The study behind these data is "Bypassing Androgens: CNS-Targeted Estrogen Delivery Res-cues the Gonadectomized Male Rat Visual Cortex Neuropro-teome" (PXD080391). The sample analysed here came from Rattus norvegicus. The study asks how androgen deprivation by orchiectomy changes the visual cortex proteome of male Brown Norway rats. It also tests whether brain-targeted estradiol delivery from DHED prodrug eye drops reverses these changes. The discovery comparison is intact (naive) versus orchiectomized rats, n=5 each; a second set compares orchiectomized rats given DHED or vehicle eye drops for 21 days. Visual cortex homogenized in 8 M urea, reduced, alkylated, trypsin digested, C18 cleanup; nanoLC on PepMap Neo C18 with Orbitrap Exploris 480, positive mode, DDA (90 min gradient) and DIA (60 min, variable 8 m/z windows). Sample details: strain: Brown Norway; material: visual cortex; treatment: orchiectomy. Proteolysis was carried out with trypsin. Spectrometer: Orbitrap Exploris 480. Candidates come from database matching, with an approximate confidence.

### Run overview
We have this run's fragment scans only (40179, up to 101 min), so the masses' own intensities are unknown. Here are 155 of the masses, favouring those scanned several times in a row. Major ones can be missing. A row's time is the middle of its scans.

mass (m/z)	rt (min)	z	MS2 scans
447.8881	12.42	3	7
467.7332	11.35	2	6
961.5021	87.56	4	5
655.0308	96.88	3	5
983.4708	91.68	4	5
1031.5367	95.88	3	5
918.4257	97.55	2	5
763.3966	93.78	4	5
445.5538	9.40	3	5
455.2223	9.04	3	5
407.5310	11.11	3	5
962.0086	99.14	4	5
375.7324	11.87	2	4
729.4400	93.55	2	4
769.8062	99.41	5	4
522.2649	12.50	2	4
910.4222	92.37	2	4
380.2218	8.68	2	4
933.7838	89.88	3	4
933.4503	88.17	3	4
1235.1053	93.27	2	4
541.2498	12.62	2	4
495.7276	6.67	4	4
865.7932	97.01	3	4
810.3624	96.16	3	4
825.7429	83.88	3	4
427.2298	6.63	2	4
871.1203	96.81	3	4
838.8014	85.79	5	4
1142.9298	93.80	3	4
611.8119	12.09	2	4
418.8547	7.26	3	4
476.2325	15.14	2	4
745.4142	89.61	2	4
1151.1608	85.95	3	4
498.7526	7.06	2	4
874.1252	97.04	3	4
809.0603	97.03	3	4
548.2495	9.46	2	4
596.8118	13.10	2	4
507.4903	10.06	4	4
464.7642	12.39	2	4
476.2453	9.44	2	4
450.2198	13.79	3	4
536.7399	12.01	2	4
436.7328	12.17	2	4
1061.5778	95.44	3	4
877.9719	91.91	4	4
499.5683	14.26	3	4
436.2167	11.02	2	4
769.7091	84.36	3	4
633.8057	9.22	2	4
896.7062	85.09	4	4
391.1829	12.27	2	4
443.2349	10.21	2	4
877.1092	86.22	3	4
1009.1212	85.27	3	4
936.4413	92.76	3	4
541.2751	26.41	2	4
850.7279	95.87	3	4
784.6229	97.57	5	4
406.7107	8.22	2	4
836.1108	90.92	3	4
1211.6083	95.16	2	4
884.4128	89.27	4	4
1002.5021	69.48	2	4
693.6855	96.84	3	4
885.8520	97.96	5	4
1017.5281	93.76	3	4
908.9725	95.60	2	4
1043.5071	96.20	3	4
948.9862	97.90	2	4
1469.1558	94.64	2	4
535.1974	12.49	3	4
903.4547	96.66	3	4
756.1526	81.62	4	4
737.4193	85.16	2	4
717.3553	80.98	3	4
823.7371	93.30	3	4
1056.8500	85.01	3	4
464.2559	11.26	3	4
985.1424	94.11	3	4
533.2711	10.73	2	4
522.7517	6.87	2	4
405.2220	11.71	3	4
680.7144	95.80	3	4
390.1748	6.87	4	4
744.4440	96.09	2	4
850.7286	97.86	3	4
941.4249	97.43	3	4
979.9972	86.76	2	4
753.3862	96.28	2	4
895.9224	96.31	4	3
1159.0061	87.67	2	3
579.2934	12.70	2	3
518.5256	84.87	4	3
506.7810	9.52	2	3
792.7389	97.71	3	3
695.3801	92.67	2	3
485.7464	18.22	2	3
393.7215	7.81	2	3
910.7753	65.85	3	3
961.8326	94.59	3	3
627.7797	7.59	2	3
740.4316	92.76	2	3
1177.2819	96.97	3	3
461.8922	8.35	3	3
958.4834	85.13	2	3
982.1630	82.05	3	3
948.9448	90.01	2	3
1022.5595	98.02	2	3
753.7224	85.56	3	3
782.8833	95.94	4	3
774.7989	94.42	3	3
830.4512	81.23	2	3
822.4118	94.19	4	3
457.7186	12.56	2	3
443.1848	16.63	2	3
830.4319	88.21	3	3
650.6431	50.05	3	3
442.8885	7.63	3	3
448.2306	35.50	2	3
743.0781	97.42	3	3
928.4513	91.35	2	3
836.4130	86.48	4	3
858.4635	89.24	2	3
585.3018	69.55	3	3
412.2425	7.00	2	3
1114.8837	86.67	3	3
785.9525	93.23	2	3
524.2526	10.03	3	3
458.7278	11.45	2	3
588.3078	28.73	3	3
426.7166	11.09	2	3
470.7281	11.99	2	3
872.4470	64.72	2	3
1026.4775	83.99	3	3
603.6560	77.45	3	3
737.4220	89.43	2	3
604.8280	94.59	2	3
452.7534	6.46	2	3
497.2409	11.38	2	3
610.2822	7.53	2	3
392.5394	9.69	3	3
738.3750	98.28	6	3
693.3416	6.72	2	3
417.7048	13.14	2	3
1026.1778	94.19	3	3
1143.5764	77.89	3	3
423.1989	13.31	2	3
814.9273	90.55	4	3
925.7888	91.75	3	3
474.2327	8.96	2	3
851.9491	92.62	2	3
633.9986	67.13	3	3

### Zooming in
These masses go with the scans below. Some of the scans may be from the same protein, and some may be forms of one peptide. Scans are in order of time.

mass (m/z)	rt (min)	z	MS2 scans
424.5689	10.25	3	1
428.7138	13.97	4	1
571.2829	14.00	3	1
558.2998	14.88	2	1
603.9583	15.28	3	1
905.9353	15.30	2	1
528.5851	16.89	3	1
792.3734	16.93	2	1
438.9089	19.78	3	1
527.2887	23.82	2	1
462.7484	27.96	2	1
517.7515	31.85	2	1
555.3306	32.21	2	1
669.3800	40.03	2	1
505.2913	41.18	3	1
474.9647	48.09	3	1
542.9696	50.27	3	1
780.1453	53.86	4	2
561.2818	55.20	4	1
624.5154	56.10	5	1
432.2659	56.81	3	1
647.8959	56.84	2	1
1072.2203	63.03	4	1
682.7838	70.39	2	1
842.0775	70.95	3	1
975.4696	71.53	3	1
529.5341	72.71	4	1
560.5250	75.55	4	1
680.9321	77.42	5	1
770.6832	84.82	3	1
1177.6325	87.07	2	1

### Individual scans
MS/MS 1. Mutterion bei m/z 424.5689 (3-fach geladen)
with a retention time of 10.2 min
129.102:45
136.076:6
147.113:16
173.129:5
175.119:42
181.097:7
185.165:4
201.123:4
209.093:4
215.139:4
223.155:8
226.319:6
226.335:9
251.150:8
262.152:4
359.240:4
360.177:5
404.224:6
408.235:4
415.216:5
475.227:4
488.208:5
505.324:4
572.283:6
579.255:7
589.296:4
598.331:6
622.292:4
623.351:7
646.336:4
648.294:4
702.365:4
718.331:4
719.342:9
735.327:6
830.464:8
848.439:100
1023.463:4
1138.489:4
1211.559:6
Candidates:
#1 RRQGQELSAAR (prob. 0.60)
#2 other (prob. 0.40)
Annotation:
129.102:45 <none>
136.076:6 <none>
147.113:16 <none>
173.129:5 <none>
175.119:42 <y1>
181.097:7 <none>
185.165:4 <none>
201.123:4 <none>
209.093:4 <none>
215.139:4 <none>
223.155:8 <none>
226.319:6 <none>
226.335:9 <none>
251.150:8 <none>
262.152:4 <none>
359.240:4 <none>
360.177:5 <none>
404.224:6 <y4>
408.235:4 <none>
415.216:5 <none>
475.227:4 <none>
488.208:5 <none>
505.324:4 <none>
572.283:6 <none>
579.255:7 <none>
589.296:4 <none>
598.331:6 <none>
622.292:4 <none>
623.351:7 <none>
646.336:4 <none>
648.294:4 <none>
702.365:4 <none>
718.331:4 <none>
719.342:9 <none>
735.327:6 <none>
830.464:8 <none>
848.439:100 <none>
1023.463:4 <none>
1138.489:4 <none>
1211.559:6 <none>

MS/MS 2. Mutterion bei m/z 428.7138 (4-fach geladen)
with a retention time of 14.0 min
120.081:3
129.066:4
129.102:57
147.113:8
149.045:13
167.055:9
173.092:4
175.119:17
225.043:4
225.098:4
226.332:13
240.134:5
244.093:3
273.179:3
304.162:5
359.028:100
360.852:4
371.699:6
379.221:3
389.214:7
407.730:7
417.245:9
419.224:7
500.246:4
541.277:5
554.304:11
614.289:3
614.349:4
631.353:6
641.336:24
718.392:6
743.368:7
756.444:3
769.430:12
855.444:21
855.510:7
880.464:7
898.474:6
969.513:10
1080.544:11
Candidates:
#1 KAGDQNEAEKSHLER (prob. 0.99)
Annotation:
120.081:3 <b3-H2O^2>
129.066:4 <none>
129.102:57 <none>
147.113:8 <none>
149.045:13 <none>
167.055:9 <none>
173.092:4 <none>
175.119:17 <y1>
225.043:4 <none>
225.098:4 <none>
226.332:13 <none>
240.134:5 <b3-NH3>
244.093:3 <internal-AGD>
273.179:3 <none>
304.162:5 <y2>
359.028:100 <none>
360.852:4 <none>
371.699:6 <none>
379.221:3 <none>
389.214:7 <none>
407.730:7 <none>
417.245:9 <y3>
419.224:7 <none>
500.246:4 <b5>
541.277:5 <none>
554.304:11 <y4>
614.289:3 <b6>
614.349:4 <none>
631.353:6 <none>
641.336:24 <y5>
718.392:6 <none>
743.368:7 <none>
756.444:3 <none>
769.430:12 <y6>
855.444:21 <none>
855.510:7 <none>
880.464:7 <y7-H2O>
898.474:6 <y7>
969.513:10 <y8>
1080.544:11 <y9-H2O>

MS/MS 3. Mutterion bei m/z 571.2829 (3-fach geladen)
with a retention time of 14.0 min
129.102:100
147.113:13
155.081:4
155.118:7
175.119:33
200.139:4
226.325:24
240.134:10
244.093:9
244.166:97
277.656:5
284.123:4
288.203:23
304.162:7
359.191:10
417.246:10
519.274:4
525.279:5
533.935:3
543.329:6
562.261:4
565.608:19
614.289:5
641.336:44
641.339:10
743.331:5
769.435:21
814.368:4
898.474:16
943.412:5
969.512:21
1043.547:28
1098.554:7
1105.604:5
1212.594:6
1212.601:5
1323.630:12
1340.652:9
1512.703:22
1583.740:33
The same neutral mass as scan 2, in a different charge state and at about the same time. Shared peaks include that scan's b6, y1, y2, y3, y5, y6, y7 and y8.
Candidates:
#1 KAGDQNEAEKSHLER (prob. 0.99)
Annotation:
129.102:100 <none>
147.113:13 <none>
155.081:4 <none>
155.118:7 <none>
175.119:33 <y1>
200.139:4 <b2>
226.325:24 <none>
240.134:10 <b3-NH3>
244.093:9 <internal-DQ>
244.166:97 <none>
277.656:5 <y4^2>
284.123:4 <none>
288.203:23 <none>
304.162:7 <y2>
359.191:10 <none>
417.246:10 <y3>
519.274:4 <none>
525.279:5 <none>
533.935:3 <none>
543.329:6 <none>
562.261:4 <none>
565.608:19 <p-NH3^3>
614.289:5 <b6>
641.336:44 <y5>
641.339:10 <none>
743.331:5 <b7>
769.435:21 <y6>
814.368:4 <b8>
898.474:16 <y7>
943.412:5 <b9>
969.512:21 <y8>
1043.547:28 <none>
1098.554:7 <y9>
1105.604:5 <none>
1212.594:6 <y10>
1212.601:5 <none>
1323.630:12 <y11-NH3>
1340.652:9 <y11>
1512.703:22 <y13>
1583.740:33 <y14>

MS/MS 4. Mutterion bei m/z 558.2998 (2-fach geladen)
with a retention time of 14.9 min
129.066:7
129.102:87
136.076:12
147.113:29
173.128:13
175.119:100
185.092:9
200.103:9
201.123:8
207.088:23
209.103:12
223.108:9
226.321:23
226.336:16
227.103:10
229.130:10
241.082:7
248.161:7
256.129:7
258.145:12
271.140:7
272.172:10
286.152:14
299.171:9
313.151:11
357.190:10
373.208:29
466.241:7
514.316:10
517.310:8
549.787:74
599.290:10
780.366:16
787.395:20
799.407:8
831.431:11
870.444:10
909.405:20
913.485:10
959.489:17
Candidates:
#1 RQGQELSAAR (prob. 0.99)
Annotation:
129.066:7 <none>
129.102:87 <none>
136.076:12 <none>
147.113:29 <none>
173.128:13 <none>
175.119:100 <y1>
185.092:9 <none>
200.103:9 <none>
201.123:8 <none>
207.088:23 <none>
209.103:12 <none>
223.108:9 <none>
226.321:23 <none>
226.336:16 <none>
227.103:10 <none>
229.130:10 <y2-NH3>
241.082:7 <none>
248.161:7 <none>
256.129:7 <none>
258.145:12 <none>
271.140:7 <none>
272.172:10 <none>
286.152:14 <none>
299.171:9 <none>
313.151:11 <none>
357.190:10 <none>
373.208:29 <none>
466.241:7 <none>
514.316:10 <none>
517.310:8 <y5>
549.787:74 <p-NH3^2>
599.290:10 <b5>
780.366:16 <none>
787.395:20 <none>
799.407:8 <b7>
831.431:11 <y8>
870.444:10 <b8>
909.405:20 <none>
913.485:10 <none>
959.489:17 <y9>

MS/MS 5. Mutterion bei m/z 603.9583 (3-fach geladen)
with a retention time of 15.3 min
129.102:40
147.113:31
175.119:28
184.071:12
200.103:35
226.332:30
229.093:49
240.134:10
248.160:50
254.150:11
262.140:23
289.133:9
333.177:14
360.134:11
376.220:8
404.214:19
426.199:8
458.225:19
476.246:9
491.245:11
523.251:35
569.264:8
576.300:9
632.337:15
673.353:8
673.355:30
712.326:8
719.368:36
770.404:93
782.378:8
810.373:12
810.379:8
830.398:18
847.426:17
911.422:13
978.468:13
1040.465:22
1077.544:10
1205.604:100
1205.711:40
Candidates:
#1 AQEKSEHTEPPAAADTK (prob. 0.99)
Annotation:
129.102:40 <y1-H2O>
147.113:31 <y1>
175.119:28 <none>
184.071:12 <none>
200.103:35 <b2>
226.332:30 <none>
229.093:49 <none>
240.134:10 <internal-PAA>
248.160:50 <y2>
254.150:11 <none>
262.140:23 <none>
289.133:9 <none>
333.177:14 <none>
360.134:11 <none>
376.220:8 <none>
404.214:19 <none>
426.199:8 <internal-PAAAD>
458.225:19 <none>
476.246:9 <none>
491.245:11 <none>
523.251:35 <internal-PPAAAD>
569.264:8 <b10^2>
576.300:9 <y6>
632.337:15 <none>
673.353:8 <y7>
673.355:30 <none>
712.326:8 <none>
719.368:36 <none>
770.404:93 <y8>
782.378:8 <a7>
810.373:12 <b7>
810.379:8 <none>
830.398:18 <none>
847.426:17 <none>
911.422:13 <b8>
978.468:13 <none>
1040.465:22 <b9>
1077.544:10 <none>
1205.604:100 <none>
1205.711:40 <none>
Apparently also in the isolation window: NNMQSGVNNTK, charge 2, m/z 603.78; its peaks: b2 229.09, b3 360.13, y4 476.25, y6 632.34, y7 719.37, y8 847.43, y9 978.47

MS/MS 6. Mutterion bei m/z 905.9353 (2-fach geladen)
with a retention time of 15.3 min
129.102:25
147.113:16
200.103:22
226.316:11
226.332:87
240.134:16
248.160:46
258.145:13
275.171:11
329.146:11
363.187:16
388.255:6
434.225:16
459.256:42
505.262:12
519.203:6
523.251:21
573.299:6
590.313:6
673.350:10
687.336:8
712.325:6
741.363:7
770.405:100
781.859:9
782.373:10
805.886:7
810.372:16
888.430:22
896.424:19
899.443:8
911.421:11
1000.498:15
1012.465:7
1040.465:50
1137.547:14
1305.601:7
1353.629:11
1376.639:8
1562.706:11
Candidates:
#1 AQEKSEHTEPPAAADTK selected as M+1 (prob. 0.99)
Annotation:
129.102:25 <y1-H2O>
147.113:16 <y1>
200.103:22 <b2>
226.316:11 <none>
226.332:87 <none>
240.134:16 <internal-PAA>
248.160:46 <y2>
258.145:13 <internal-EK>
275.171:11 <none>
329.146:11 <b3>
363.187:16 <y3>
388.255:6 <none>
434.225:16 <y4>
459.256:42 <none>
505.262:12 <y5>
519.203:6 <none>
523.251:21 <internal-PPAAAD>
573.299:6 <none>
590.313:6 <none>
673.350:10 <y7>
687.336:8 <none>
712.325:6 <none>
741.363:7 <y14^2>
770.405:100 <y8>
781.859:9 <b15^2>
782.373:10 <a7>
805.886:7 <y15^2>
810.372:16 <b7>
888.430:22 <none>
896.424:19 <p-H2O^2>
899.443:8 <y9>
911.421:11 <b8>
1000.498:15 <y10>
1012.465:7 <a9>
1040.465:50 <b9>
1137.547:14 <y11>
1305.601:7 <b12>
1353.629:11 <y13>
1376.639:8 <b13>
1562.706:11 <b15>

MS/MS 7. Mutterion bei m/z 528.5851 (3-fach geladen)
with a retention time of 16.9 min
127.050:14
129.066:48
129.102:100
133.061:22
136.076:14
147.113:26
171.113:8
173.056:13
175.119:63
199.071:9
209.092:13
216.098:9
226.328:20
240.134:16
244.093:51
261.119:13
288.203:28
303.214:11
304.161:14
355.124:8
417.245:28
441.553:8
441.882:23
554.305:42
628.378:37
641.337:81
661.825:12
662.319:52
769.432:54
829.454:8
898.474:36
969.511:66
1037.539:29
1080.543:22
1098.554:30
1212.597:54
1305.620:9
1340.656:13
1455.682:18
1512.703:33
Relative to scan 2, this peptide measures about 128.09 Da lighter. Shared peaks include scan 2's y1, y2, y3, y4, y5, y6, y7 and y8.
Candidates:
#1 AGDQNEAEKSHLER (prob. 0.99)
Annotation:
127.050:14 <none>
129.066:48 <b2>
129.102:100 <none>
133.061:22 <none>
136.076:14 <none>
147.113:26 <none>
171.113:8 <none>
173.056:13 <internal-GD>
175.119:63 <y1>
199.071:9 <none>
209.092:13 <none>
216.098:9 <a3>
226.328:20 <none>
240.134:16 <none>
244.093:51 <b3>
261.119:13 <none>
288.203:28 <none>
303.214:11 <none>
304.161:14 <y2>
355.124:8 <b4-NH3>
417.245:28 <y3>
441.553:8 <none>
441.882:23 <none>
554.305:42 <y4>
628.378:37 <none>
641.337:81 <y5>
661.825:12 <y11-H2O^2>
662.319:52 <y11-NH3^2>
769.432:54 <y6>
829.454:8 <none>
898.474:36 <y7>
969.511:66 <y8>
1037.539:29 <none>
1080.543:22 <y9-H2O>
1098.554:30 <y9>
1212.597:54 <y10>
1305.620:9 <none>
1340.656:13 <y11>
1455.682:18 <y12>
1512.703:33 <y13>

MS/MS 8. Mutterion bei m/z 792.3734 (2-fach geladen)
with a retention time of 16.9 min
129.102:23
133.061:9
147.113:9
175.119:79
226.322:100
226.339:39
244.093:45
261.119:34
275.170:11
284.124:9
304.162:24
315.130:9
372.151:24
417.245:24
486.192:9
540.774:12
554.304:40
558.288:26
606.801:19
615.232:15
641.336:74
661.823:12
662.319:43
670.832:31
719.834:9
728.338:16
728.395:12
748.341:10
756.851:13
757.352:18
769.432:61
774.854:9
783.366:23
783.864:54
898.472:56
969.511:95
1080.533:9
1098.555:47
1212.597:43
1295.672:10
Same neutral mass as scan 7, in a different charge state and at about the same time. The peaks in common include scan 7's y3, y4, y5, y6, y7, y8, y9 and y10.
Candidates:
#1 AGDQNEAEKSHLER (prob. 0.99)
Annotation:
129.102:23 <none>
133.061:9 <none>
147.113:9 <none>
175.119:79 <y1>
226.322:100 <none>
226.339:39 <none>
244.093:45 <b3>
261.119:34 <none>
275.170:11 <none>
284.124:9 <none>
304.162:24 <y2>
315.130:9 <internal-NEA>
372.151:24 <b4>
417.245:24 <y3>
486.192:9 <b5>
540.774:12 <y9-H2O^2>
554.304:40 <y4>
558.288:26 <none>
606.801:19 <y10^2>
615.232:15 <b6>
641.336:74 <y5>
661.823:12 <y11-H2O^2>
662.319:43 <y11-NH3^2>
670.832:31 <y11^2>
719.834:9 <y12-NH3^2>
728.338:16 <y12^2>
728.395:12 <none>
748.341:10 <y13-NH3^2>
756.851:13 <y13^2>
757.352:18 <y13^2 M+1>
769.432:61 <y6>
774.854:9 <none>
783.366:23 <p-H2O^2>
783.864:54 <p-NH3^2>
898.472:56 <y7>
969.511:95 <y8>
1080.533:9 <y9-H2O>
1098.555:47 <y9>
1212.597:43 <y10>
1295.672:10 <none>

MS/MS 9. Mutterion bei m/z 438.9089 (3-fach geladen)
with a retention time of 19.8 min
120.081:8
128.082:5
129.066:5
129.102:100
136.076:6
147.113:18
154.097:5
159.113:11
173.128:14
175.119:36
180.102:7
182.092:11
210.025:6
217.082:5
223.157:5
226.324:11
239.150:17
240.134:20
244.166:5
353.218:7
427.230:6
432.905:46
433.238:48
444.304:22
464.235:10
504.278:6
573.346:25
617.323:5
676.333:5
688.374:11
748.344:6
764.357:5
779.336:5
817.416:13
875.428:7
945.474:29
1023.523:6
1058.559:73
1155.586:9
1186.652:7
Candidates:
#1 QKLQEDEIRR (prob. 0.99)
Annotation:
120.081:8 <b2-H2O^2>
128.082:5 <none>
129.066:5 <none>
129.102:100 <none>
136.076:6 <none>
147.113:18 <none>
154.097:5 <none>
159.113:11 <none>
173.128:14 <none>
175.119:36 <y1>
180.102:7 <none>
182.092:11 <none>
210.025:6 <none>
217.082:5 <none>
223.157:5 <none>
226.324:11 <none>
239.150:17 <b2-H2O>
240.134:20 <b2-NH3>
244.166:5 <none>
353.218:7 <b3-NH3>
427.230:6 <none>
432.905:46 <p-H2O^3>
433.238:48 <p-NH3^3>
444.304:22 <y3>
464.235:10 <y7-H2O^2>
504.278:6 <none>
573.346:25 <y4>
617.323:5 <none>
676.333:5 <none>
688.374:11 <y5>
748.344:6 <none>
764.357:5 <none>
779.336:5 <none>
817.416:13 <y6>
875.428:7 <none>
945.474:29 <y7>
1023.523:6 <none>
1058.559:73 <y8>
1155.586:9 <none>
1186.652:7 <y9>

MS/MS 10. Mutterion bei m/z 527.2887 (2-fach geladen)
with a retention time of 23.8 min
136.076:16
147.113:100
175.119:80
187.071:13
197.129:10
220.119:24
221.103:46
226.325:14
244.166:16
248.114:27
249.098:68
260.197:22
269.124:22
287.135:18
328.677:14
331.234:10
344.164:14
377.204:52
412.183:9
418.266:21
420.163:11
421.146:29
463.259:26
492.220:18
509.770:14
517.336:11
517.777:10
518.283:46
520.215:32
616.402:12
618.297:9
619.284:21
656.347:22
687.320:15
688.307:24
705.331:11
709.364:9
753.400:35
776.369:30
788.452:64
Candidates:
#1 QHGDVVSAIK (prob. 0.99)
Annotation:
136.076:16 <none>
147.113:100 <y1>
175.119:80 <none>
187.071:13 <none>
197.129:10 <none>
220.119:24 <none>
221.103:46 <none>
226.325:14 <none>
244.166:16 <none>
248.114:27 <b2-H2O>
249.098:68 <b2-NH3>
260.197:22 <y2>
269.124:22 <b5^2>
287.135:18 <none>
328.677:14 <none>
331.234:10 <y3>
344.164:14 <none>
377.204:52 <none>
412.183:9 <none>
418.266:21 <y4>
420.163:11 <b4-H2O>
421.146:29 <b4-NH3>
463.259:26 <y9^2>
492.220:18 <none>
509.770:14 <none>
517.336:11 <y5>
517.777:10 <none>
518.283:46 <p-H2O^2>
520.215:32 <b5-NH3>
616.402:12 <y6>
618.297:9 <b6-H2O>
619.284:21 <b6-NH3>
656.347:22 <none>
687.320:15 <none>
688.307:24 <none>
705.331:11 <b7-H2O>
709.364:9 <none>
753.400:35 <none>
776.369:30 <b8-H2O>
788.452:64 <y8>

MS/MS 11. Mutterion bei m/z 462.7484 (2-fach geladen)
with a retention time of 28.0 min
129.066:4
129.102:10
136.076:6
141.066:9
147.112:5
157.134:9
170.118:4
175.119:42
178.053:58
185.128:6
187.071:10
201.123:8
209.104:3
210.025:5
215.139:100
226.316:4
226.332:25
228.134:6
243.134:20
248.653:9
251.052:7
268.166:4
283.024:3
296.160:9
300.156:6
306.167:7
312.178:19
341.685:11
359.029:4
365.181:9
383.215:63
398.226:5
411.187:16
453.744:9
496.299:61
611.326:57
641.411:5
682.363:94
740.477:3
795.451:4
Candidates:
#1 ELADIAHR (prob. 0.99)
Annotation:
129.066:4 <none>
129.102:10 <none>
136.076:6 <none>
141.066:9 <none>
147.112:5 <none>
157.134:9 <internal-LA-CO>
170.118:4 <none>
175.119:42 <y1>
178.053:58 <none>
185.128:6 <internal-LA>
187.071:10 <internal-AD>
201.123:8 <none>
209.104:3 <internal-AH>
210.025:5 <none>
215.139:100 <a2>
226.316:4 <none>
226.332:25 <none>
228.134:6 <none>
243.134:20 <b2>
248.653:9 <y4^2>
251.052:7 <none>
268.166:4 <none>
283.024:3 <none>
296.160:9 <b3-H2O>
300.156:6 <internal-LAD>
306.167:7 <y5^2>
312.178:19 <y2>
341.685:11 <y6^2>
359.029:4 <none>
365.181:9 <none>
383.215:63 <y3>
398.226:5 <y7^2>
411.187:16 <b4-H2O>
453.744:9 <p-H2O^2>
496.299:61 <y4>
611.326:57 <y5>
641.411:5 <none>
682.363:94 <y6>
740.477:3 <none>
795.451:4 <y7>

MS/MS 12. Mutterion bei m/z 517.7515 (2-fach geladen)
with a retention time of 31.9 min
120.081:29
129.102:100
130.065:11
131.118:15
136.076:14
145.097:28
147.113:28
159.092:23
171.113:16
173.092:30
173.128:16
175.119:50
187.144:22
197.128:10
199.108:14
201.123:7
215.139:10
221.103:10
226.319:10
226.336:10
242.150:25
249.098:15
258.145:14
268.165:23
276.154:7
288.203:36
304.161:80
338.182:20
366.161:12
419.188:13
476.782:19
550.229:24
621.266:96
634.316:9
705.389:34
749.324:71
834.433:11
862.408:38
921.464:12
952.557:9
Candidates:
#1 ATLQAMDER (prob. 0.99)
Annotation:
120.081:29 <none>
129.102:100 <none>
130.065:11 <none>
131.118:15 <none>
136.076:14 <none>
145.097:28 <a2>
147.113:28 <none>
159.092:23 <none>
171.113:16 <none>
173.092:30 <b2>
173.128:16 <none>
175.119:50 <y1>
187.144:22 <internal-TL-CO>
197.128:10 <internal-TL-H2O>
199.108:14 <none>
201.123:7 <none>
215.139:10 <internal-TL>
221.103:10 <none>
226.319:10 <none>
226.336:10 <none>
242.150:25 <internal-LQ>
249.098:15 <none>
258.145:14 <none>
268.165:23 <b3-H2O>
276.154:7 <none>
288.203:36 <none>
304.161:80 <y2>
338.182:20 <none>
366.161:12 <y6-H2O^2>
419.188:13 <y3>
476.782:19 <none>
550.229:24 <y4>
621.266:96 <y5>
634.316:9 <none>
705.389:34 <none>
749.324:71 <y6>
834.433:11 <none>
862.408:38 <y7>
921.464:12 <none>
952.557:9 <none>

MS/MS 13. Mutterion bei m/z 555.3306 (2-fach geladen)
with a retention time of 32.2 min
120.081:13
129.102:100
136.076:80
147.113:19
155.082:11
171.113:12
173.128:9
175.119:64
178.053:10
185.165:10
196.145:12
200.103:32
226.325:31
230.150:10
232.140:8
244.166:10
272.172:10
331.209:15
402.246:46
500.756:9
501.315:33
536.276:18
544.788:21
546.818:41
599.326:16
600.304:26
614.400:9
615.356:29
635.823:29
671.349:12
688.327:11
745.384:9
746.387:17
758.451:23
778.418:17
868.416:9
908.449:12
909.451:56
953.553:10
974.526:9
Candidates:
#1 RLQLPGAAQR (prob. 0.90)
Annotation:
120.081:13 <none>
129.102:100 <none>
136.076:80 <none>
147.113:19 <none>
155.082:11 <none>
171.113:12 <none>
173.128:9 <none>
175.119:64 <y1>
178.053:10 <none>
185.165:10 <none>
196.145:12 <none>
200.103:32 <none>
226.325:31 <none>
230.150:10 <none>
232.140:8 <none>
244.166:10 <none>
272.172:10 <none>
331.209:15 <none>
402.246:46 <none>
500.756:9 <none>
501.315:33 <none>
536.276:18 <none>
544.788:21 <none>
546.818:41 <p-NH3^2>
599.326:16 <y6>
600.304:26 <none>
614.400:9 <none>
615.356:29 <none>
635.823:29 <none>
671.349:12 <none>
688.327:11 <none>
745.384:9 <none>
746.387:17 <none>
758.451:23 <none>
778.418:17 <none>
868.416:9 <none>
908.449:12 <none>
909.451:56 <none>
953.553:10 <y9>
974.526:9 <none>
Apparently also in the isolation window: TKSQGGEPTYNVAVGR, charge 3, m/z 555.29; its peaks: b2 230.15, y2 232.14, y3 331.21, y4 402.25, y5 501.32, y6 615.36, b7 688.33, y7 778.42

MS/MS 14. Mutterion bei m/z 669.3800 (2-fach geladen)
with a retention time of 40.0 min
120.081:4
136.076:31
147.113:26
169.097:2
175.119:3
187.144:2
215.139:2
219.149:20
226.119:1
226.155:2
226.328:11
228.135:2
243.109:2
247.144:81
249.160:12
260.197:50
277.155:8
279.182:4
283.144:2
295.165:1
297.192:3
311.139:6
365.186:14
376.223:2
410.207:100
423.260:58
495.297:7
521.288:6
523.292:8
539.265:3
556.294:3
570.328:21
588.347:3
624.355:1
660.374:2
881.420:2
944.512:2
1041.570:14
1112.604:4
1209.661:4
Candidates:
#1 KPAPGALDVSLNR (prob. 0.90)
Annotation:
120.081:4 <none>
136.076:31 <none>
147.113:26 <none>
169.097:2 <none>
175.119:3 <y1>
187.144:2 <none>
215.139:2 <none>
219.149:20 <none>
226.119:1 <none>
226.155:2 <b2>
226.328:11 <none>
228.135:2 <none>
243.109:2 <none>
247.144:81 <none>
249.160:12 <none>
260.197:50 <none>
277.155:8 <none>
279.182:4 <b3-H2O>
283.144:2 <none>
295.165:1 <none>
297.192:3 <b3>
311.139:6 <none>
365.186:14 <none>
376.223:2 <none>
410.207:100 <none>
423.260:58 <none>
495.297:7 <none>
521.288:6 <y10^2>
523.292:8 <none>
539.265:3 <none>
556.294:3 <none>
570.328:21 <none>
588.347:3 <y5>
624.355:1 <none>
660.374:2 <p-H2O^2>
881.420:2 <none>
944.512:2 <y9>
1041.570:14 <y10>
1112.604:4 <y11>
1209.661:4 <y12>

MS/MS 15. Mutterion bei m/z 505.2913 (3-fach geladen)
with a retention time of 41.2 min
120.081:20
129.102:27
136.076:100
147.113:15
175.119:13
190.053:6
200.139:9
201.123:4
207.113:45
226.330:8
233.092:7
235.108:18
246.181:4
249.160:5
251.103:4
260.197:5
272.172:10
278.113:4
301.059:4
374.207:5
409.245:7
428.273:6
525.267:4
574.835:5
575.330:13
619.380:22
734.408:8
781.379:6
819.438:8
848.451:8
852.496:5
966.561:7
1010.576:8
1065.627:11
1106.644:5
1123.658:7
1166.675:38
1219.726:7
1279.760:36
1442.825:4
Candidates:
#1 AYLTVLGRPDRPR (prob. 0.99)
Annotation:
120.081:20 <none>
129.102:27 <none>
136.076:100 <imm Y>
147.113:15 <none>
175.119:13 <y1>
190.053:6 <none>
200.139:9 <none>
201.123:4 <internal-TV>
207.113:45 <a2>
226.330:8 <none>
233.092:7 <none>
235.108:18 <b2>
246.181:4 <none>
249.160:5 <none>
251.103:4 <none>
260.197:5 <none>
272.172:10 <y2>
278.113:4 <none>
301.059:4 <none>
374.207:5 <none>
409.245:7 <none>
428.273:6 <y3>
525.267:4 <none>
574.835:5 <y10-H2O^2>
575.330:13 <y10-NH3^2>
619.380:22 <none>
734.408:8 <none>
781.379:6 <none>
819.438:8 <none>
848.451:8 <none>
852.496:5 <none>
966.561:7 <y8>
1010.576:8 <none>
1065.627:11 <y9>
1106.644:5 <none>
1123.658:7 <none>
1166.675:38 <y10>
1219.726:7 <none>
1279.760:36 <y11>
1442.825:4 <y12>
Apparently also in the isolation window: YNDPIYVK, charge 2, m/z 506.26; its peaks: y1 147.11, y2 246.18, b2 278.11, y3 409.25, y5 619.38, y6 734.41, y7 848.45

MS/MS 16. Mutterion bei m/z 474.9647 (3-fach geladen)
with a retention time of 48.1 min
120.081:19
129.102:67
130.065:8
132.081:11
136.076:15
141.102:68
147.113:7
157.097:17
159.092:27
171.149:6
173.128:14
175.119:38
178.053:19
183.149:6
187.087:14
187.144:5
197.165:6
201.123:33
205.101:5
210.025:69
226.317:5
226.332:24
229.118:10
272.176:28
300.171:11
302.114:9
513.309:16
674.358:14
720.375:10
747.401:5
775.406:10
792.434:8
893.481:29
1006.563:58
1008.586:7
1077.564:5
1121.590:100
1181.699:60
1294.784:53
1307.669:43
Candidates:
#1 KLGVPIREELLR (prob. 0.90)
Annotation:
120.081:19 <none>
129.102:67 <none>
130.065:8 <none>
132.081:11 <none>
136.076:15 <none>
141.102:68 <b3-H2O^2>
147.113:7 <none>
157.097:17 <none>
159.092:27 <none>
171.149:6 <none>
173.128:14 <none>
175.119:38 <y1>
178.053:19 <none>
183.149:6 <none>
187.087:14 <none>
187.144:5 <none>
197.165:6 <none>
201.123:33 <none>
205.101:5 <none>
210.025:69 <none>
226.317:5 <none>
226.332:24 <none>
229.118:10 <none>
272.176:28 <none>
300.171:11 <none>
302.114:9 <none>
513.309:16 <y8^2>
674.358:14 <none>
720.375:10 <none>
747.401:5 <none>
775.406:10 <none>
792.434:8 <none>
893.481:29 <none>
1006.563:58 <none>
1008.586:7 <y8-NH3>
1077.564:5 <none>
1121.590:100 <none>
1181.699:60 <y10>
1294.784:53 <y11>
1307.669:43 <none>
Apparently also in the isolation window: LWDLTTGTTTRR, charge 3, m/z 474.26; its peaks: b2 300.17, y7 792.43, y8 893.48, y9 1006.56, y10 1121.59, y11 1307.67

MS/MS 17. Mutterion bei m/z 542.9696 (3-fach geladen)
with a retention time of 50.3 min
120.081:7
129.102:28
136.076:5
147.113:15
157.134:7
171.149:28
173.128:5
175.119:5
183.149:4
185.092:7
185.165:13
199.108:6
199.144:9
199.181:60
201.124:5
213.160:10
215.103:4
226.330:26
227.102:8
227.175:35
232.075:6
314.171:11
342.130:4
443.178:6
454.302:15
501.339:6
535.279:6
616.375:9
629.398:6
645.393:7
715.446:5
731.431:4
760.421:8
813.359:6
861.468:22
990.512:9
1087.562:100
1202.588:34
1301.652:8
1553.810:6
Candidates:
#1 LLVVDPETDEQLKK (prob. 0.99)
Annotation:
120.081:7 <none>
129.102:28 <y1-H2O>
136.076:5 <none>
147.113:15 <y1>
157.134:7 <none>
171.149:28 <internal-VV-CO>
173.128:5 <none>
175.119:5 <none>
183.149:4 <none>
185.092:7 <none>
185.165:13 <internal-LV-CO>
199.108:6 <internal-PE-CO>
199.144:9 <internal-VV>
199.181:60 <a2>
201.124:5 <none>
213.160:10 <internal-LV>
215.103:4 <internal-VD>
226.330:26 <none>
227.102:8 <internal-PE>
227.175:35 <b2>
232.075:6 <none>
314.171:11 <internal-VVD>
342.130:4 <internal-DPE>
443.178:6 <internal-DPET>
454.302:15 <none>
501.339:6 <none>
535.279:6 <y9-H2O^2>
616.375:9 <none>
629.398:6 <none>
645.393:7 <y5>
715.446:5 <none>
731.431:4 <none>
760.421:8 <y6>
813.359:6 <none>
861.468:22 <y7>
990.512:9 <y8>
1087.562:100 <y9>
1202.588:34 <y10>
1301.652:8 <y11>
1553.810:6 <none>

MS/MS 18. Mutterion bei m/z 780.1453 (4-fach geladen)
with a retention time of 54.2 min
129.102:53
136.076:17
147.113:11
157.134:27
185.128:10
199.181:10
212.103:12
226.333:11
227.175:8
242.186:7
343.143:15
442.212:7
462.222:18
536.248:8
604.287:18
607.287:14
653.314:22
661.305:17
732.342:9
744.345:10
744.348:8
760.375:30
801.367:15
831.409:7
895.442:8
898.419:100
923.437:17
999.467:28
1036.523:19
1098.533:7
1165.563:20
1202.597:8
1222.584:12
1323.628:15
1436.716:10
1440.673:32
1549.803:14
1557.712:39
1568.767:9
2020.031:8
Candidates:
#1 ALSDHHVYLEGTLLKPNMVTPGHAC(+57.02)TQK (prob. 0.99)
Annotation:
129.102:53 <y1-H2O>
136.076:17 <imm Y>
147.113:11 <y1>
157.134:27 <a2>
185.128:10 <b2>
199.181:10 <internal-LL-CO>
212.103:12 <internal-PN>
226.333:11 <none>
227.175:8 <internal-LL>
242.186:7 <internal-LK>
343.143:15 <internal-PNM>
442.212:7 <internal-PNMV>
462.222:18 <b8^2>
536.248:8 <y4>
604.287:18 <none>
607.287:14 <y5>
653.314:22 <b12-H2O^2>
661.305:17 <b6>
732.342:9 <none>
744.345:10 <y6>
744.348:8 <none>
760.375:30 <b7>
801.367:15 <y7>
831.409:7 <none>
895.442:8 <a8>
898.419:100 <y8>
923.437:17 <b8>
999.467:28 <y9>
1036.523:19 <b9>
1098.533:7 <y10>
1165.563:20 <b10>
1202.597:8 <none>
1222.584:12 <b11>
1323.628:15 <b12>
1436.716:10 <b13>
1440.673:32 <y13>
1549.803:14 <b14>
1557.712:39 <none>
1568.767:9 <y14>
2020.031:8 <b18>

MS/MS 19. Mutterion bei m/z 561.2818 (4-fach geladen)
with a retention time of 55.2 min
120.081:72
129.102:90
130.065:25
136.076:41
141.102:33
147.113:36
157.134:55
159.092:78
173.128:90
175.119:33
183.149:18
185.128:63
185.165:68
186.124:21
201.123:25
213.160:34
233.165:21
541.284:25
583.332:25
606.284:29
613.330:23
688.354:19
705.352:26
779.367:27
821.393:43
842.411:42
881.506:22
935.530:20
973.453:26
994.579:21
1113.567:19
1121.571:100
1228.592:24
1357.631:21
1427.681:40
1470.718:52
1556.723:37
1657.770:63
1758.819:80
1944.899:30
Candidates:
#1 IAIWTTEC(+57.02)ENRDAVTHIGR (prob. 0.90)
Annotation:
120.081:72 <none>
129.102:90 <none>
130.065:25 <none>
136.076:41 <none>
141.102:33 <none>
147.113:36 <none>
157.134:55 <a2>
159.092:78 <imm W>
173.128:90 <internal-VT-CO>
175.119:33 <y1>
183.149:18 <none>
185.128:63 <b2>
185.165:68 <none>
186.124:21 <none>
201.123:25 <internal-VT>
213.160:34 <none>
233.165:21 <none>
541.284:25 <none>
583.332:25 <y5>
606.284:29 <none>
613.330:23 <none>
688.354:19 <none>
705.352:26 <none>
779.367:27 <none>
821.393:43 <b14-H2O^2>
842.411:42 <none>
881.506:22 <none>
935.530:20 <none>
973.453:26 <none>
994.579:21 <none>
1113.567:19 <none>
1121.571:100 <y10-NH3>
1228.592:24 <none>
1357.631:21 <b11-NH3>
1427.681:40 <y12>
1470.718:52 <none>
1556.723:37 <y13>
1657.770:63 <y14>
1758.819:80 <y15>
1944.899:30 <y16>

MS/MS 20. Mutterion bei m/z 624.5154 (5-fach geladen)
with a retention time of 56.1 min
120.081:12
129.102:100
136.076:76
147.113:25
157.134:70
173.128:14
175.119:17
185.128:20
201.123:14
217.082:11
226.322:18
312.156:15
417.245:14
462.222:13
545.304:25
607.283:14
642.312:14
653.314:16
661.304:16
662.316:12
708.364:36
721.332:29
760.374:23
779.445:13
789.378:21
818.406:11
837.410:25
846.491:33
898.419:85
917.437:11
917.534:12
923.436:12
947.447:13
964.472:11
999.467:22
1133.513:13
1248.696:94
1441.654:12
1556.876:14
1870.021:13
Against scan 18, this peptide measures about 0.99 Da heavier. The peaks in common include scan 18's b6, b7, b8, b8^2, y1, y5, y8 and y9. Shifted by that mass: that scan's y13 to 1441.65.
Candidates:
#1 ALSDHHVYLEGTLLKPN(+0.98)MVTPGHAC(+57.02)TQK (prob. 0.85)
#2 other (prob. 0.15)
Annotation:
120.081:12 <none>
129.102:100 <y1-H2O>
136.076:76 <imm Y>
147.113:25 <y1>
157.134:70 <a2>
173.128:14 <internal-LS-CO>
175.119:17 <none>
185.128:20 <b2>
201.123:14 <internal-LS>
217.082:11 <none>
226.322:18 <none>
312.156:15 <none>
417.245:14 <none>
462.222:13 <b8^2>
545.304:25 <none>
607.283:14 <y5>
642.312:14 <none>
653.314:16 <b12-H2O^2>
661.304:16 <b6>
662.316:12 <b12^2>
708.364:36 <none>
721.332:29 <y13^2>
760.374:23 <b7>
779.445:13 <none>
789.378:21 <none>
818.406:11 <none>
837.410:25 <none>
846.491:33 <none>
898.419:85 <y8>
917.437:11 <none>
917.534:12 <none>
923.436:12 <b8>
947.447:13 <none>
964.472:11 <none>
999.467:22 <y9>
1133.513:13 <none>
1248.696:94 <none>
1441.654:12 <y13>
1556.876:14 <none>
1870.021:13 <none>

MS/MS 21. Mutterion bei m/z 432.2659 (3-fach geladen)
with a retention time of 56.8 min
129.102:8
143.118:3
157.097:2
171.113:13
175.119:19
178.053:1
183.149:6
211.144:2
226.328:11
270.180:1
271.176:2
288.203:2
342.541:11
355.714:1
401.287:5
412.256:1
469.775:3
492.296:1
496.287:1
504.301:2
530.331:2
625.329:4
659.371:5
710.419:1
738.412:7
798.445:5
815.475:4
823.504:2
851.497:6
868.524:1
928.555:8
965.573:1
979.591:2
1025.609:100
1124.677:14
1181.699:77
Candidates:
#1 LGVPIREELLR (prob. 0.99)
Annotation:
129.102:8 <internal-GV-CO>
143.118:3 <a2>
157.097:2 <internal-GV>
171.113:13 <b2>
175.119:19 <y1>
178.053:1 <none>
183.149:6 <internal-PI-CO>
211.144:2 <internal-PI>
226.328:11 <none>
270.180:1 <b3>
271.176:2 <y2-NH3>
288.203:2 <y2>
342.541:11 <y8^3>
355.714:1 <none>
401.287:5 <y3>
412.256:1 <none>
469.775:3 <none>
492.296:1 <none>
496.287:1 <internal-PIRE>
504.301:2 <b9^2>
530.331:2 <y4>
625.329:4 <internal-PIREE>
659.371:5 <y5>
710.419:1 <none>
738.412:7 <internal-PIREEL>
798.445:5 <y6-NH3>
815.475:4 <y6>
823.504:2 <none>
851.497:6 <none>
868.524:1 <none>
928.555:8 <y7>
965.573:1 <none>
979.591:2 <none>
1025.609:100 <y8>
1124.677:14 <y9>
1181.699:77 <y10>

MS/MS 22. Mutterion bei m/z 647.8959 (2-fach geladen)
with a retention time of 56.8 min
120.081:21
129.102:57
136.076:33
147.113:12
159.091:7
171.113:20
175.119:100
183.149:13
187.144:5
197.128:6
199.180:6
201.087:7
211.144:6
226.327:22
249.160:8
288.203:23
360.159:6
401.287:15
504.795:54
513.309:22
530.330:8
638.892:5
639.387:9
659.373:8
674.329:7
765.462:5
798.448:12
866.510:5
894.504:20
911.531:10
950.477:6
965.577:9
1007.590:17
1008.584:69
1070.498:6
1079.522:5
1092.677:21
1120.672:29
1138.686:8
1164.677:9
Same neutral mass as scan 21, at another charge and at about the same time. The peaks in common include that scan's b2, y1, y2, y3, y4 and y5.
Candidates:
#1 LGVPIREELLR (prob. 0.99)
Annotation:
120.081:21 <none>
129.102:57 <none>
136.076:33 <none>
147.113:12 <none>
159.091:7 <none>
171.113:20 <b2>
175.119:100 <y1>
183.149:13 <internal-PI-CO>
187.144:5 <none>
197.128:6 <internal-VP>
199.180:6 <none>
201.087:7 <none>
211.144:6 <internal-PI>
226.327:22 <none>
249.160:8 <none>
288.203:23 <y2>
360.159:6 <none>
401.287:15 <y3>
504.795:54 <y8-NH3^2>
513.309:22 <y8^2>
530.330:8 <y4>
638.892:5 <p-H2O^2>
639.387:9 <p-NH3^2>
659.373:8 <y5>
674.329:7 <none>
765.462:5 <b7>
798.448:12 <y6-NH3>
866.510:5 <a8>
894.504:20 <b8>
911.531:10 <y7-NH3>
950.477:6 <none>
965.577:9 <none>
1007.590:17 <b9>
1008.584:69 <y8-NH3>
1070.498:6 <none>
1079.522:5 <none>
1092.677:21 <a10>
1120.672:29 <b10>
1138.686:8 <none>
1164.677:9 <y10-NH3>

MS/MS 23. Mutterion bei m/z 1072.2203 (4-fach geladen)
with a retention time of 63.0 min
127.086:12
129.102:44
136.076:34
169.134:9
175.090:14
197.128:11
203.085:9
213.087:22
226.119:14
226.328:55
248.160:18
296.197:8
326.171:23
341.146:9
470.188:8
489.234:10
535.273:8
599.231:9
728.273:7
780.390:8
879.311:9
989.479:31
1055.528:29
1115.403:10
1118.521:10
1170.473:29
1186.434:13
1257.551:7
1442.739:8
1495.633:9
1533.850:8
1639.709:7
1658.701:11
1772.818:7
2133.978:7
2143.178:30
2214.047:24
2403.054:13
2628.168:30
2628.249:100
Candidates:
#1 AMQEC(+57.02)MQKYPDLYPQDEEEEEEAKPVEPVEETADTK (prob. 0.90)
Annotation:
127.086:12 <none>
129.102:44 <y1-H2O>
136.076:34 <imm Y>
169.134:9 <none>
175.090:14 <a2>
197.128:11 <none>
203.085:9 <b2>
213.087:22 <none>
226.119:14 <none>
226.328:55 <none>
248.160:18 <y2>
296.197:8 <none>
326.171:23 <internal-PDL>
341.146:9 <internal-PQD>
470.188:8 <internal-PQDE>
489.234:10 <internal-YPDL>
535.273:8 <y5>
599.231:9 <internal-PQDEE>
728.273:7 <internal-PQDEEE>
780.390:8 <none>
879.311:9 <b7>
989.479:31 <y9>
1055.528:29 <none>
1115.403:10 <none>
1118.521:10 <y10>
1170.473:29 <b9>
1186.434:13 <none>
1257.551:7 <y22-NH3^2>
1442.739:8 <y13>
1495.633:9 <b12>
1533.850:8 <none>
1639.709:7 <none>
1658.701:11 <b13>
1772.818:7 <none>
2133.978:7 <none>
2143.178:30 <none>
2214.047:24 <none>
2403.054:13 <y21>
2628.168:30 <y23>
2628.249:100 <none>

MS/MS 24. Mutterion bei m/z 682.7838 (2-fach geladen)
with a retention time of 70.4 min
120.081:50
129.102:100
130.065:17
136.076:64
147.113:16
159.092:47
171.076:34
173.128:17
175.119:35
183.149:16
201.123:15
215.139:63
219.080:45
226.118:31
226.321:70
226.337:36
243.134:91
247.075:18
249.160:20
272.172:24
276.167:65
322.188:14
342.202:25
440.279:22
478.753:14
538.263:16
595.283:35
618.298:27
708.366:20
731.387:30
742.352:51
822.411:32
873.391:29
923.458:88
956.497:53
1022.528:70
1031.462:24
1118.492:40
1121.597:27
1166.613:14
Candidates:
#1 DMSGTMGFSEFR (prob. 0.98)
Annotation:
120.081:50 <imm F>
129.102:100 <none>
130.065:17 <none>
136.076:64 <none>
147.113:16 <none>
159.092:47 <none>
171.076:34 <none>
173.128:17 <none>
175.119:35 <y1>
183.149:16 <none>
201.123:15 <none>
215.139:63 <none>
219.080:45 <a2>
226.118:31 <none>
226.321:70 <none>
226.337:36 <none>
243.134:91 <none>
247.075:18 <b2>
249.160:20 <none>
272.172:24 <none>
276.167:65 <none>
322.188:14 <y2>
342.202:25 <none>
440.279:22 <none>
478.753:14 <none>
538.263:16 <y4>
595.283:35 <none>
618.298:27 <none>
708.366:20 <none>
731.387:30 <none>
742.352:51 <y6>
822.411:32 <none>
873.391:29 <y7>
923.458:88 <none>
956.497:53 <none>
1022.528:70 <none>
1031.462:24 <y9>
1118.492:40 <y10>
1121.597:27 <none>
1166.613:14 <none>
Apparently also in the isolation window: ELVVTNLGFDTR, charge 2, m/z 682.36; its peaks: b2 243.13, y2 276.17, b3 342.20, y5 595.28, y6 708.37, y7 822.41, y8 923.46, y9 1022.53, y10 1121.60

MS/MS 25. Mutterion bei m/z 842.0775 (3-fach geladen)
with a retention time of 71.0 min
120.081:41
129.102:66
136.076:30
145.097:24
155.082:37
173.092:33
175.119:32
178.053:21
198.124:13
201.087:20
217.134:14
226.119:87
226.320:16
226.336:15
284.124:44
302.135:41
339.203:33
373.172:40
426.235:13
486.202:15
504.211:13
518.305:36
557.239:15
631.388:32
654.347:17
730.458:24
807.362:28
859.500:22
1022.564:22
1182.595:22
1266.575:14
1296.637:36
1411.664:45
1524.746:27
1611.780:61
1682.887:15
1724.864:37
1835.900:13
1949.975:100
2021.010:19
Candidates:
#1 ATEAMAPQLSLDNC(+57.02)YEVLSAGKR (prob. 0.99)
Annotation:
120.081:41 <none>
129.102:66 <none>
136.076:30 <imm Y>
145.097:24 <a2>
155.082:37 <b2-H2O>
173.092:33 <b2>
175.119:32 <y1>
178.053:21 <none>
198.124:13 <internal-PQ-CO>
201.087:20 <internal-EA>
217.134:14 <none>
226.119:87 <internal-PQ>
226.320:16 <none>
226.336:15 <none>
284.124:44 <b3-H2O>
302.135:41 <b3>
339.203:33 <internal-PQL>
373.172:40 <b4>
426.235:13 <internal-PQLS>
486.202:15 <b5-H2O>
504.211:13 <b5>
518.305:36 <y5>
557.239:15 <b6-H2O>
631.388:32 <y6>
654.347:17 <internal-PQLSLD>
730.458:24 <y7>
807.362:28 <none>
859.500:22 <y8>
1022.564:22 <y9>
1182.595:22 <y10>
1266.575:14 <none>
1296.637:36 <y11>
1411.664:45 <y12>
1524.746:27 <y13>
1611.780:61 <y14>
1682.887:15 <none>
1724.864:37 <y15>
1835.900:13 <y16-NH3>
1949.975:100 <y17>
2021.010:19 <y18>

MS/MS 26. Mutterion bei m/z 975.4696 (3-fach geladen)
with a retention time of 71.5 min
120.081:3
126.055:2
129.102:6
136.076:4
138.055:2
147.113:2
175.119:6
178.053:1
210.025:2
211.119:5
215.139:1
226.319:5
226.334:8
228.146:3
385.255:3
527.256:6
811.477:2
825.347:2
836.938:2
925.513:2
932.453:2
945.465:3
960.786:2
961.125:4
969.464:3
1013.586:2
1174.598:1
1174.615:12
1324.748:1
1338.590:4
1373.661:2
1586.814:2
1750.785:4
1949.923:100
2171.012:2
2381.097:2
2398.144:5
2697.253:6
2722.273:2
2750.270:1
Candidates:
#1 ARPSDQVFC(+57.02)YNPVTDC(+57.02)WSTVRPLR (prob. 0.90)
Annotation:
120.081:3 <imm F>
126.055:2 <none>
129.102:6 <none>
136.076:4 <imm Y>
138.055:2 <none>
147.113:2 <none>
175.119:6 <y1>
178.053:1 <none>
210.025:2 <none>
211.119:5 <b2-NH3>
215.139:1 <none>
226.319:5 <none>
226.334:8 <none>
228.146:3 <b2>
385.255:3 <y3>
527.256:6 <b5>
811.477:2 <y7-NH3>
825.347:2 <none>
836.938:2 <none>
925.513:2 <none>
932.453:2 <none>
945.465:3 <none>
960.786:2 <none>
961.125:4 <none>
969.464:3 <p-H2O^3>
1013.586:2 <none>
1174.598:1 <none>
1174.615:12 <y9>
1324.748:1 <none>
1338.590:4 <b11>
1373.661:2 <y11-NH3>
1586.814:2 <y13>
1750.785:4 <b15>
1949.923:100 <none>
2171.012:2 <y17>
2381.097:2 <y19-NH3>
2398.144:5 <y19>
2697.253:6 <y22>
2722.273:2 <a23>
2750.270:1 <b23>

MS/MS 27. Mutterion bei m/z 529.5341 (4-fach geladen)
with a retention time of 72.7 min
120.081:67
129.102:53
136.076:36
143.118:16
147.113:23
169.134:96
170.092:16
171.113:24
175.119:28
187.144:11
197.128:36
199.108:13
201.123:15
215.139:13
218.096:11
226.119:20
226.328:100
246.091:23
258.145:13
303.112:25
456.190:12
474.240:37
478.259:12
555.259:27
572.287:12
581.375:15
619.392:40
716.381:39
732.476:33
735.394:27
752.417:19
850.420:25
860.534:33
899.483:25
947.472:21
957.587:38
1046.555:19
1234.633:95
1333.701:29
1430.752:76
Candidates:
#1 NMGLVGIPVSTFFSRPHQK (prob. 0.98)
Annotation:
120.081:67 <imm F>
129.102:53 <y1-H2O>
136.076:36 <none>
143.118:16 <none>
147.113:23 <y1>
169.134:96 <none>
170.092:16 <none>
171.113:24 <none>
175.119:28 <none>
187.144:11 <none>
197.128:36 <none>
199.108:13 <none>
201.123:15 <none>
215.139:13 <none>
218.096:11 <a2>
226.119:20 <none>
226.328:100 <none>
246.091:23 <b2>
258.145:13 <y2-NH3>
303.112:25 <b3>
456.190:12 <none>
474.240:37 <none>
478.259:12 <none>
555.259:27 <b6-NH3>
572.287:12 <b6>
581.375:15 <none>
619.392:40 <none>
716.381:39 <none>
732.476:33 <none>
735.394:27 <y6-NH3>
752.417:19 <y6>
850.420:25 <none>
860.534:33 <none>
899.483:25 <y7>
947.472:21 <none>
957.587:38 <none>
1046.555:19 <y8>
1234.633:95 <y10>
1333.701:29 <y11>
1430.752:76 <y12>

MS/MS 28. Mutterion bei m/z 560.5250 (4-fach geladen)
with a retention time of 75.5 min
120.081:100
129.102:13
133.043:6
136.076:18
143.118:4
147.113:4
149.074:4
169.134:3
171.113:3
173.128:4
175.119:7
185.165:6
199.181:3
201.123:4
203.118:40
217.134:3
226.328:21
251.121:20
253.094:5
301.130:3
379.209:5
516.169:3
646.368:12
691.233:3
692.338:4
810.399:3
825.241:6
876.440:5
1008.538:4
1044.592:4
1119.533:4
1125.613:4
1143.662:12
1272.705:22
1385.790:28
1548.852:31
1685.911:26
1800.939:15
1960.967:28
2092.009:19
Candidates:
#1 FMC(+57.02)DHYLEVLREPAVFGR (prob. 0.99)
Annotation:
120.081:100 <imm F>
129.102:13 <none>
133.043:6 <imm C(cam)>
136.076:18 <imm Y>
143.118:4 <internal-AV-CO>
147.113:4 <none>
149.074:4 <none>
169.134:3 <none>
171.113:3 <internal-AV>
173.128:4 <none>
175.119:7 <y1>
185.165:6 <none>
199.181:3 <none>
201.123:4 <none>
203.118:40 <none>
217.134:3 <none>
226.328:21 <none>
251.121:20 <a2>
253.094:5 <internal-DH>
301.130:3 <internal-HY>
379.209:5 <y3>
516.169:3 <none>
646.368:12 <y6>
691.233:3 <b5>
692.338:4 <none>
810.399:3 <none>
825.241:6 <none>
876.440:5 <none>
1008.538:4 <none>
1044.592:4 <y9>
1119.533:4 <none>
1125.613:4 <none>
1143.662:12 <y10>
1272.705:22 <y11>
1385.790:28 <y12>
1548.852:31 <y13>
1685.911:26 <y14>
1800.939:15 <y15>
1960.967:28 <y16>
2092.009:19 <y17>

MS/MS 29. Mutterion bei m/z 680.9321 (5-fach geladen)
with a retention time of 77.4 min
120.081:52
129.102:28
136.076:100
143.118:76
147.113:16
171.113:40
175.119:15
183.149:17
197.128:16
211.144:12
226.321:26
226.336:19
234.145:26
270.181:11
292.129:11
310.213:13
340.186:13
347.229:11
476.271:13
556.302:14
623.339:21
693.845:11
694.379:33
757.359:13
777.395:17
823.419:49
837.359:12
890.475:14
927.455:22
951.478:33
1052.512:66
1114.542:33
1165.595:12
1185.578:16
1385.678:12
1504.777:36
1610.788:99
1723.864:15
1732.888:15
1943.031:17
Candidates:
#1 EQQHFGQPSSYFLQLPQAMELNRDHMIR (prob. 0.60)
#2 other (prob. 0.40)
Annotation:
120.081:52 <imm F>
129.102:28 <none>
136.076:100 <imm Y>
143.118:76 <none>
147.113:16 <none>
171.113:40 <none>
175.119:15 <y1>
183.149:17 <none>
197.128:16 <none>
211.144:12 <none>
226.321:26 <none>
226.336:19 <none>
234.145:26 <none>
270.181:11 <none>
292.129:11 <none>
310.213:13 <none>
340.186:13 <none>
347.229:11 <none>
476.271:13 <none>
556.302:14 <y4>
623.339:21 <none>
693.845:11 <none>
694.379:33 <none>
757.359:13 <none>
777.395:17 <none>
823.419:49 <none>
837.359:12 <b7-H2O>
890.475:14 <none>
927.455:22 <none>
951.478:33 <none>
1052.512:66 <none>
1114.542:33 <none>
1165.595:12 <y9-H2O>
1185.578:16 <none>
1385.678:12 <y11>
1504.777:36 <none>
1610.788:99 <y13>
1723.864:15 <y14>
1732.888:15 <none>
1943.031:17 <none>

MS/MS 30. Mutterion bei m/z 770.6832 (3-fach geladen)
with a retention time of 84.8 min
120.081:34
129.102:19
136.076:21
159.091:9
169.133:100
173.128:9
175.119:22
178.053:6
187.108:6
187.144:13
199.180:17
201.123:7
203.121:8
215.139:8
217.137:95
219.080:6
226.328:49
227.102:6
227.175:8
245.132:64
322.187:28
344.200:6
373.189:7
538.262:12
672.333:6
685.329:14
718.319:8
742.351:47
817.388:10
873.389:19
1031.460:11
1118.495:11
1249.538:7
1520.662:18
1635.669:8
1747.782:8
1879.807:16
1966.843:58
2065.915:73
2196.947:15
Relative to scan 24, the neutral mass is about 945.47 Da heavier. The peaks in common include that scan's y1, y2, y4, y6, y7, y9 and y10.
Candidates:
#1 LMVSMLDRDMSGTMGFSEFR (prob. 0.99)
Annotation:
120.081:34 <imm F>
129.102:19 <none>
136.076:21 <none>
159.091:9 <none>
169.133:100 <none>
173.128:9 <none>
175.119:22 <y1>
178.053:6 <none>
187.108:6 <internal-VS>
187.144:13 <none>
199.180:17 <none>
201.123:7 <none>
203.121:8 <none>
215.139:8 <none>
217.137:95 <a2>
219.080:6 <internal-SM>
226.328:49 <none>
227.102:6 <none>
227.175:8 <none>
245.132:64 <b2>
322.187:28 <y2>
344.200:6 <b3>
373.189:7 <none>
538.262:12 <y4>
672.333:6 <none>
685.329:14 <y5>
718.319:8 <none>
742.351:47 <y6>
817.388:10 <none>
873.389:19 <y7>
1031.460:11 <y9>
1118.495:11 <y10>
1249.538:7 <y11>
1520.662:18 <y13>
1635.669:8 <none>
1747.782:8 <none>
1879.807:16 <y16>
1966.843:58 <y17>
2065.915:73 <y18>
2196.947:15 <y19>

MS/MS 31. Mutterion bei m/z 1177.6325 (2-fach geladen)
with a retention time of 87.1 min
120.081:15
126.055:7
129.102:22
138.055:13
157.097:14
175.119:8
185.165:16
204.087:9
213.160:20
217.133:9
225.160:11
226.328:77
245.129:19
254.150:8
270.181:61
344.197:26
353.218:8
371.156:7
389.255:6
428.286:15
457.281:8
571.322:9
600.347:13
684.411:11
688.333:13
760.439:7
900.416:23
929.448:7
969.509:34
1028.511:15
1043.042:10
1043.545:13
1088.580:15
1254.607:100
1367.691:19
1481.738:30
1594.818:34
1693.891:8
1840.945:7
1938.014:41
Candidates:
#1 GVLFPFVLNLPEKPDRGEQGAA (prob. 0.99)
Annotation:
120.081:15 <imm F>
126.055:7 <none>
129.102:22 <a2>
138.055:13 <none>
157.097:14 <b2>
175.119:8 <none>
185.165:16 <internal-VL-CO>
204.087:9 <none>
213.160:20 <internal-VL>
217.133:9 <internal-FP-CO>
225.160:11 <none>
226.328:77 <none>
245.129:19 <internal-FP>
254.150:8 <none>
270.181:61 <b3>
344.197:26 <internal-PFV>
353.218:8 <none>
371.156:7 <none>
389.255:6 <none>
428.286:15 <none>
457.281:8 <internal-VLFP>
571.322:9 <internal-PFVLN>
600.347:13 <none>
684.411:11 <internal-PFVLNL>
688.333:13 <y7>
760.439:7 <b7>
900.416:23 <y9>
929.448:7 <none>
969.509:34 <y18^2>
1028.511:15 <y10>
1043.042:10 <y19^2>
1043.545:13 <y19^2 M+1>
1088.580:15 <b20-H2O^2>
1254.607:100 <y12>
1367.691:19 <y13>
1481.738:30 <y14>
1594.818:34 <y15>
1693.891:8 <y16>
1840.945:7 <y17>
1938.014:41 <y18>

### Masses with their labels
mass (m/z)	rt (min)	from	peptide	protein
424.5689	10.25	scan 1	RRQGQELSAAR (uncertain)	Ubxn1, if the peptide is right
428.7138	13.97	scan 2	KAGDQNEAEKSHLER	Nherf1
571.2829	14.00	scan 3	KAGDQNEAEKSHLER	Nherf1
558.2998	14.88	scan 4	RQGQELSAAR	Ubxn1
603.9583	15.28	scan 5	AQEKSEHTEPPAAADTK	Nherf1
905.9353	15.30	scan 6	AQEKSEHTEPPAAADTK selected as M+1	Nherf1
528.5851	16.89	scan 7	AGDQNEAEKSHLER	Nherf1
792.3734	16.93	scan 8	AGDQNEAEKSHLER	Nherf1
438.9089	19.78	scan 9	QKLQEDEIRR	Ubxn1
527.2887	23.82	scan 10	QHGDVVSAIK	Nherf1
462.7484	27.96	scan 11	ELADIAHR	Aldoa
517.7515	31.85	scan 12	ATLQAMDER	Kyat1
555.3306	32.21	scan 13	RLQLPGAAQR	Kbtbd11
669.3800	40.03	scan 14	KPAPGALDVSLNR	Cops8
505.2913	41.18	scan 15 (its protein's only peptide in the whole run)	AYLTVLGRPDRPR	Nfasc (rests on one peptide)
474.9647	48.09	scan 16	KLGVPIREELLR	Nherf1
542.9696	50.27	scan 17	LLVVDPETDEQLKK	Nherf1
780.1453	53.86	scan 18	ALSDHHVYLEGTLLKPNMVTPGHAC(+57.02)TQK	Aldoa
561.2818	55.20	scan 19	IAIWTTEC(+57.02)ENRDAVTHIGR	Eif4e
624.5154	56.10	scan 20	ALSDHHVYLEGTLLKPN(+0.98)MVTPGHAC(+57.02)TQK	Aldoa
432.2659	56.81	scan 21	LGVPIREELLR	Nherf1
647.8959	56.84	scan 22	LGVPIREELLR	Nherf1
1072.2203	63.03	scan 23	AMQEC(+57.02)MQKYPDLYPQDEEEEEEAKPVEPVEETADTK	Chchd4
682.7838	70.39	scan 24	DMSGTMGFSEFR	Sri
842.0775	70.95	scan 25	ATEAMAPQLSLDNC(+57.02)YEVLSAGKR	Kbtbd11
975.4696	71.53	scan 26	ARPSDQVFC(+57.02)YNPVTDC(+57.02)WSTVRPLR	Kbtbd11
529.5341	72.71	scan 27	NMGLVGIPVSTFFSRPHQK	Kyat1
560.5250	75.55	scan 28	FMC(+57.02)DHYLEVLREPAVFGR	Kbtbd11
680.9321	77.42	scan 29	EQQHFGQPSSYFLQLPQAMELNRDHMIR (uncertain)	Kyat1, if the peptide is right
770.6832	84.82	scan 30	LMVSMLDRDMSGTMGFSEFR	Sri
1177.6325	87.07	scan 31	GVLFPFVLNLPEKPDRGEQGAA	Kbtbd11

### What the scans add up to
- Scans 2, 3, 5, 6, 7, 8, 10, 16, 17, 21 and 22: 7 peptides of Na(+)/H(+) exchange regulatory cofactor NHE-RF1 (Nherf1, Q9JJ19). These scans cover residues 88-144 and 208-217 of its 356 residues.
- Scans 4 and 9: 2 peptides of UBX domain-containing protein 1 (Ubxn1, Q499N6). These scans cover residues 126-145 of its 297 residues. Scan 1 may belong here too.
- Scans 11, 18 and 20: 2 peptides of Fructose-bisphosphate aldolase A (Aldoa, P05065). These scans cover residues 15-22 and 216-243 of its 364 residues.
- Scans 12 and 27: 2 peptides of Kynurenine--oxoglutarate transaminase 1 (Kyat1, Q08415). These scans cover residues 373-391 and 406-414 of its 423 residues. Scan 29 may belong here too.
- Scans 13, 25, 26, 28 and 31: 5 peptides of Kelch repeat and BTB domain containing 11 (Kbtbd11, D4A5J1). These scans cover residues 219-251, 264-281, 382-405 and 612-633 of its 633 residues.
- Scans 24 and 30: 2 peptides of Sorcin (Sri, A0ABK0LNI2). These scans cover residues 117-136 of its 235 residues.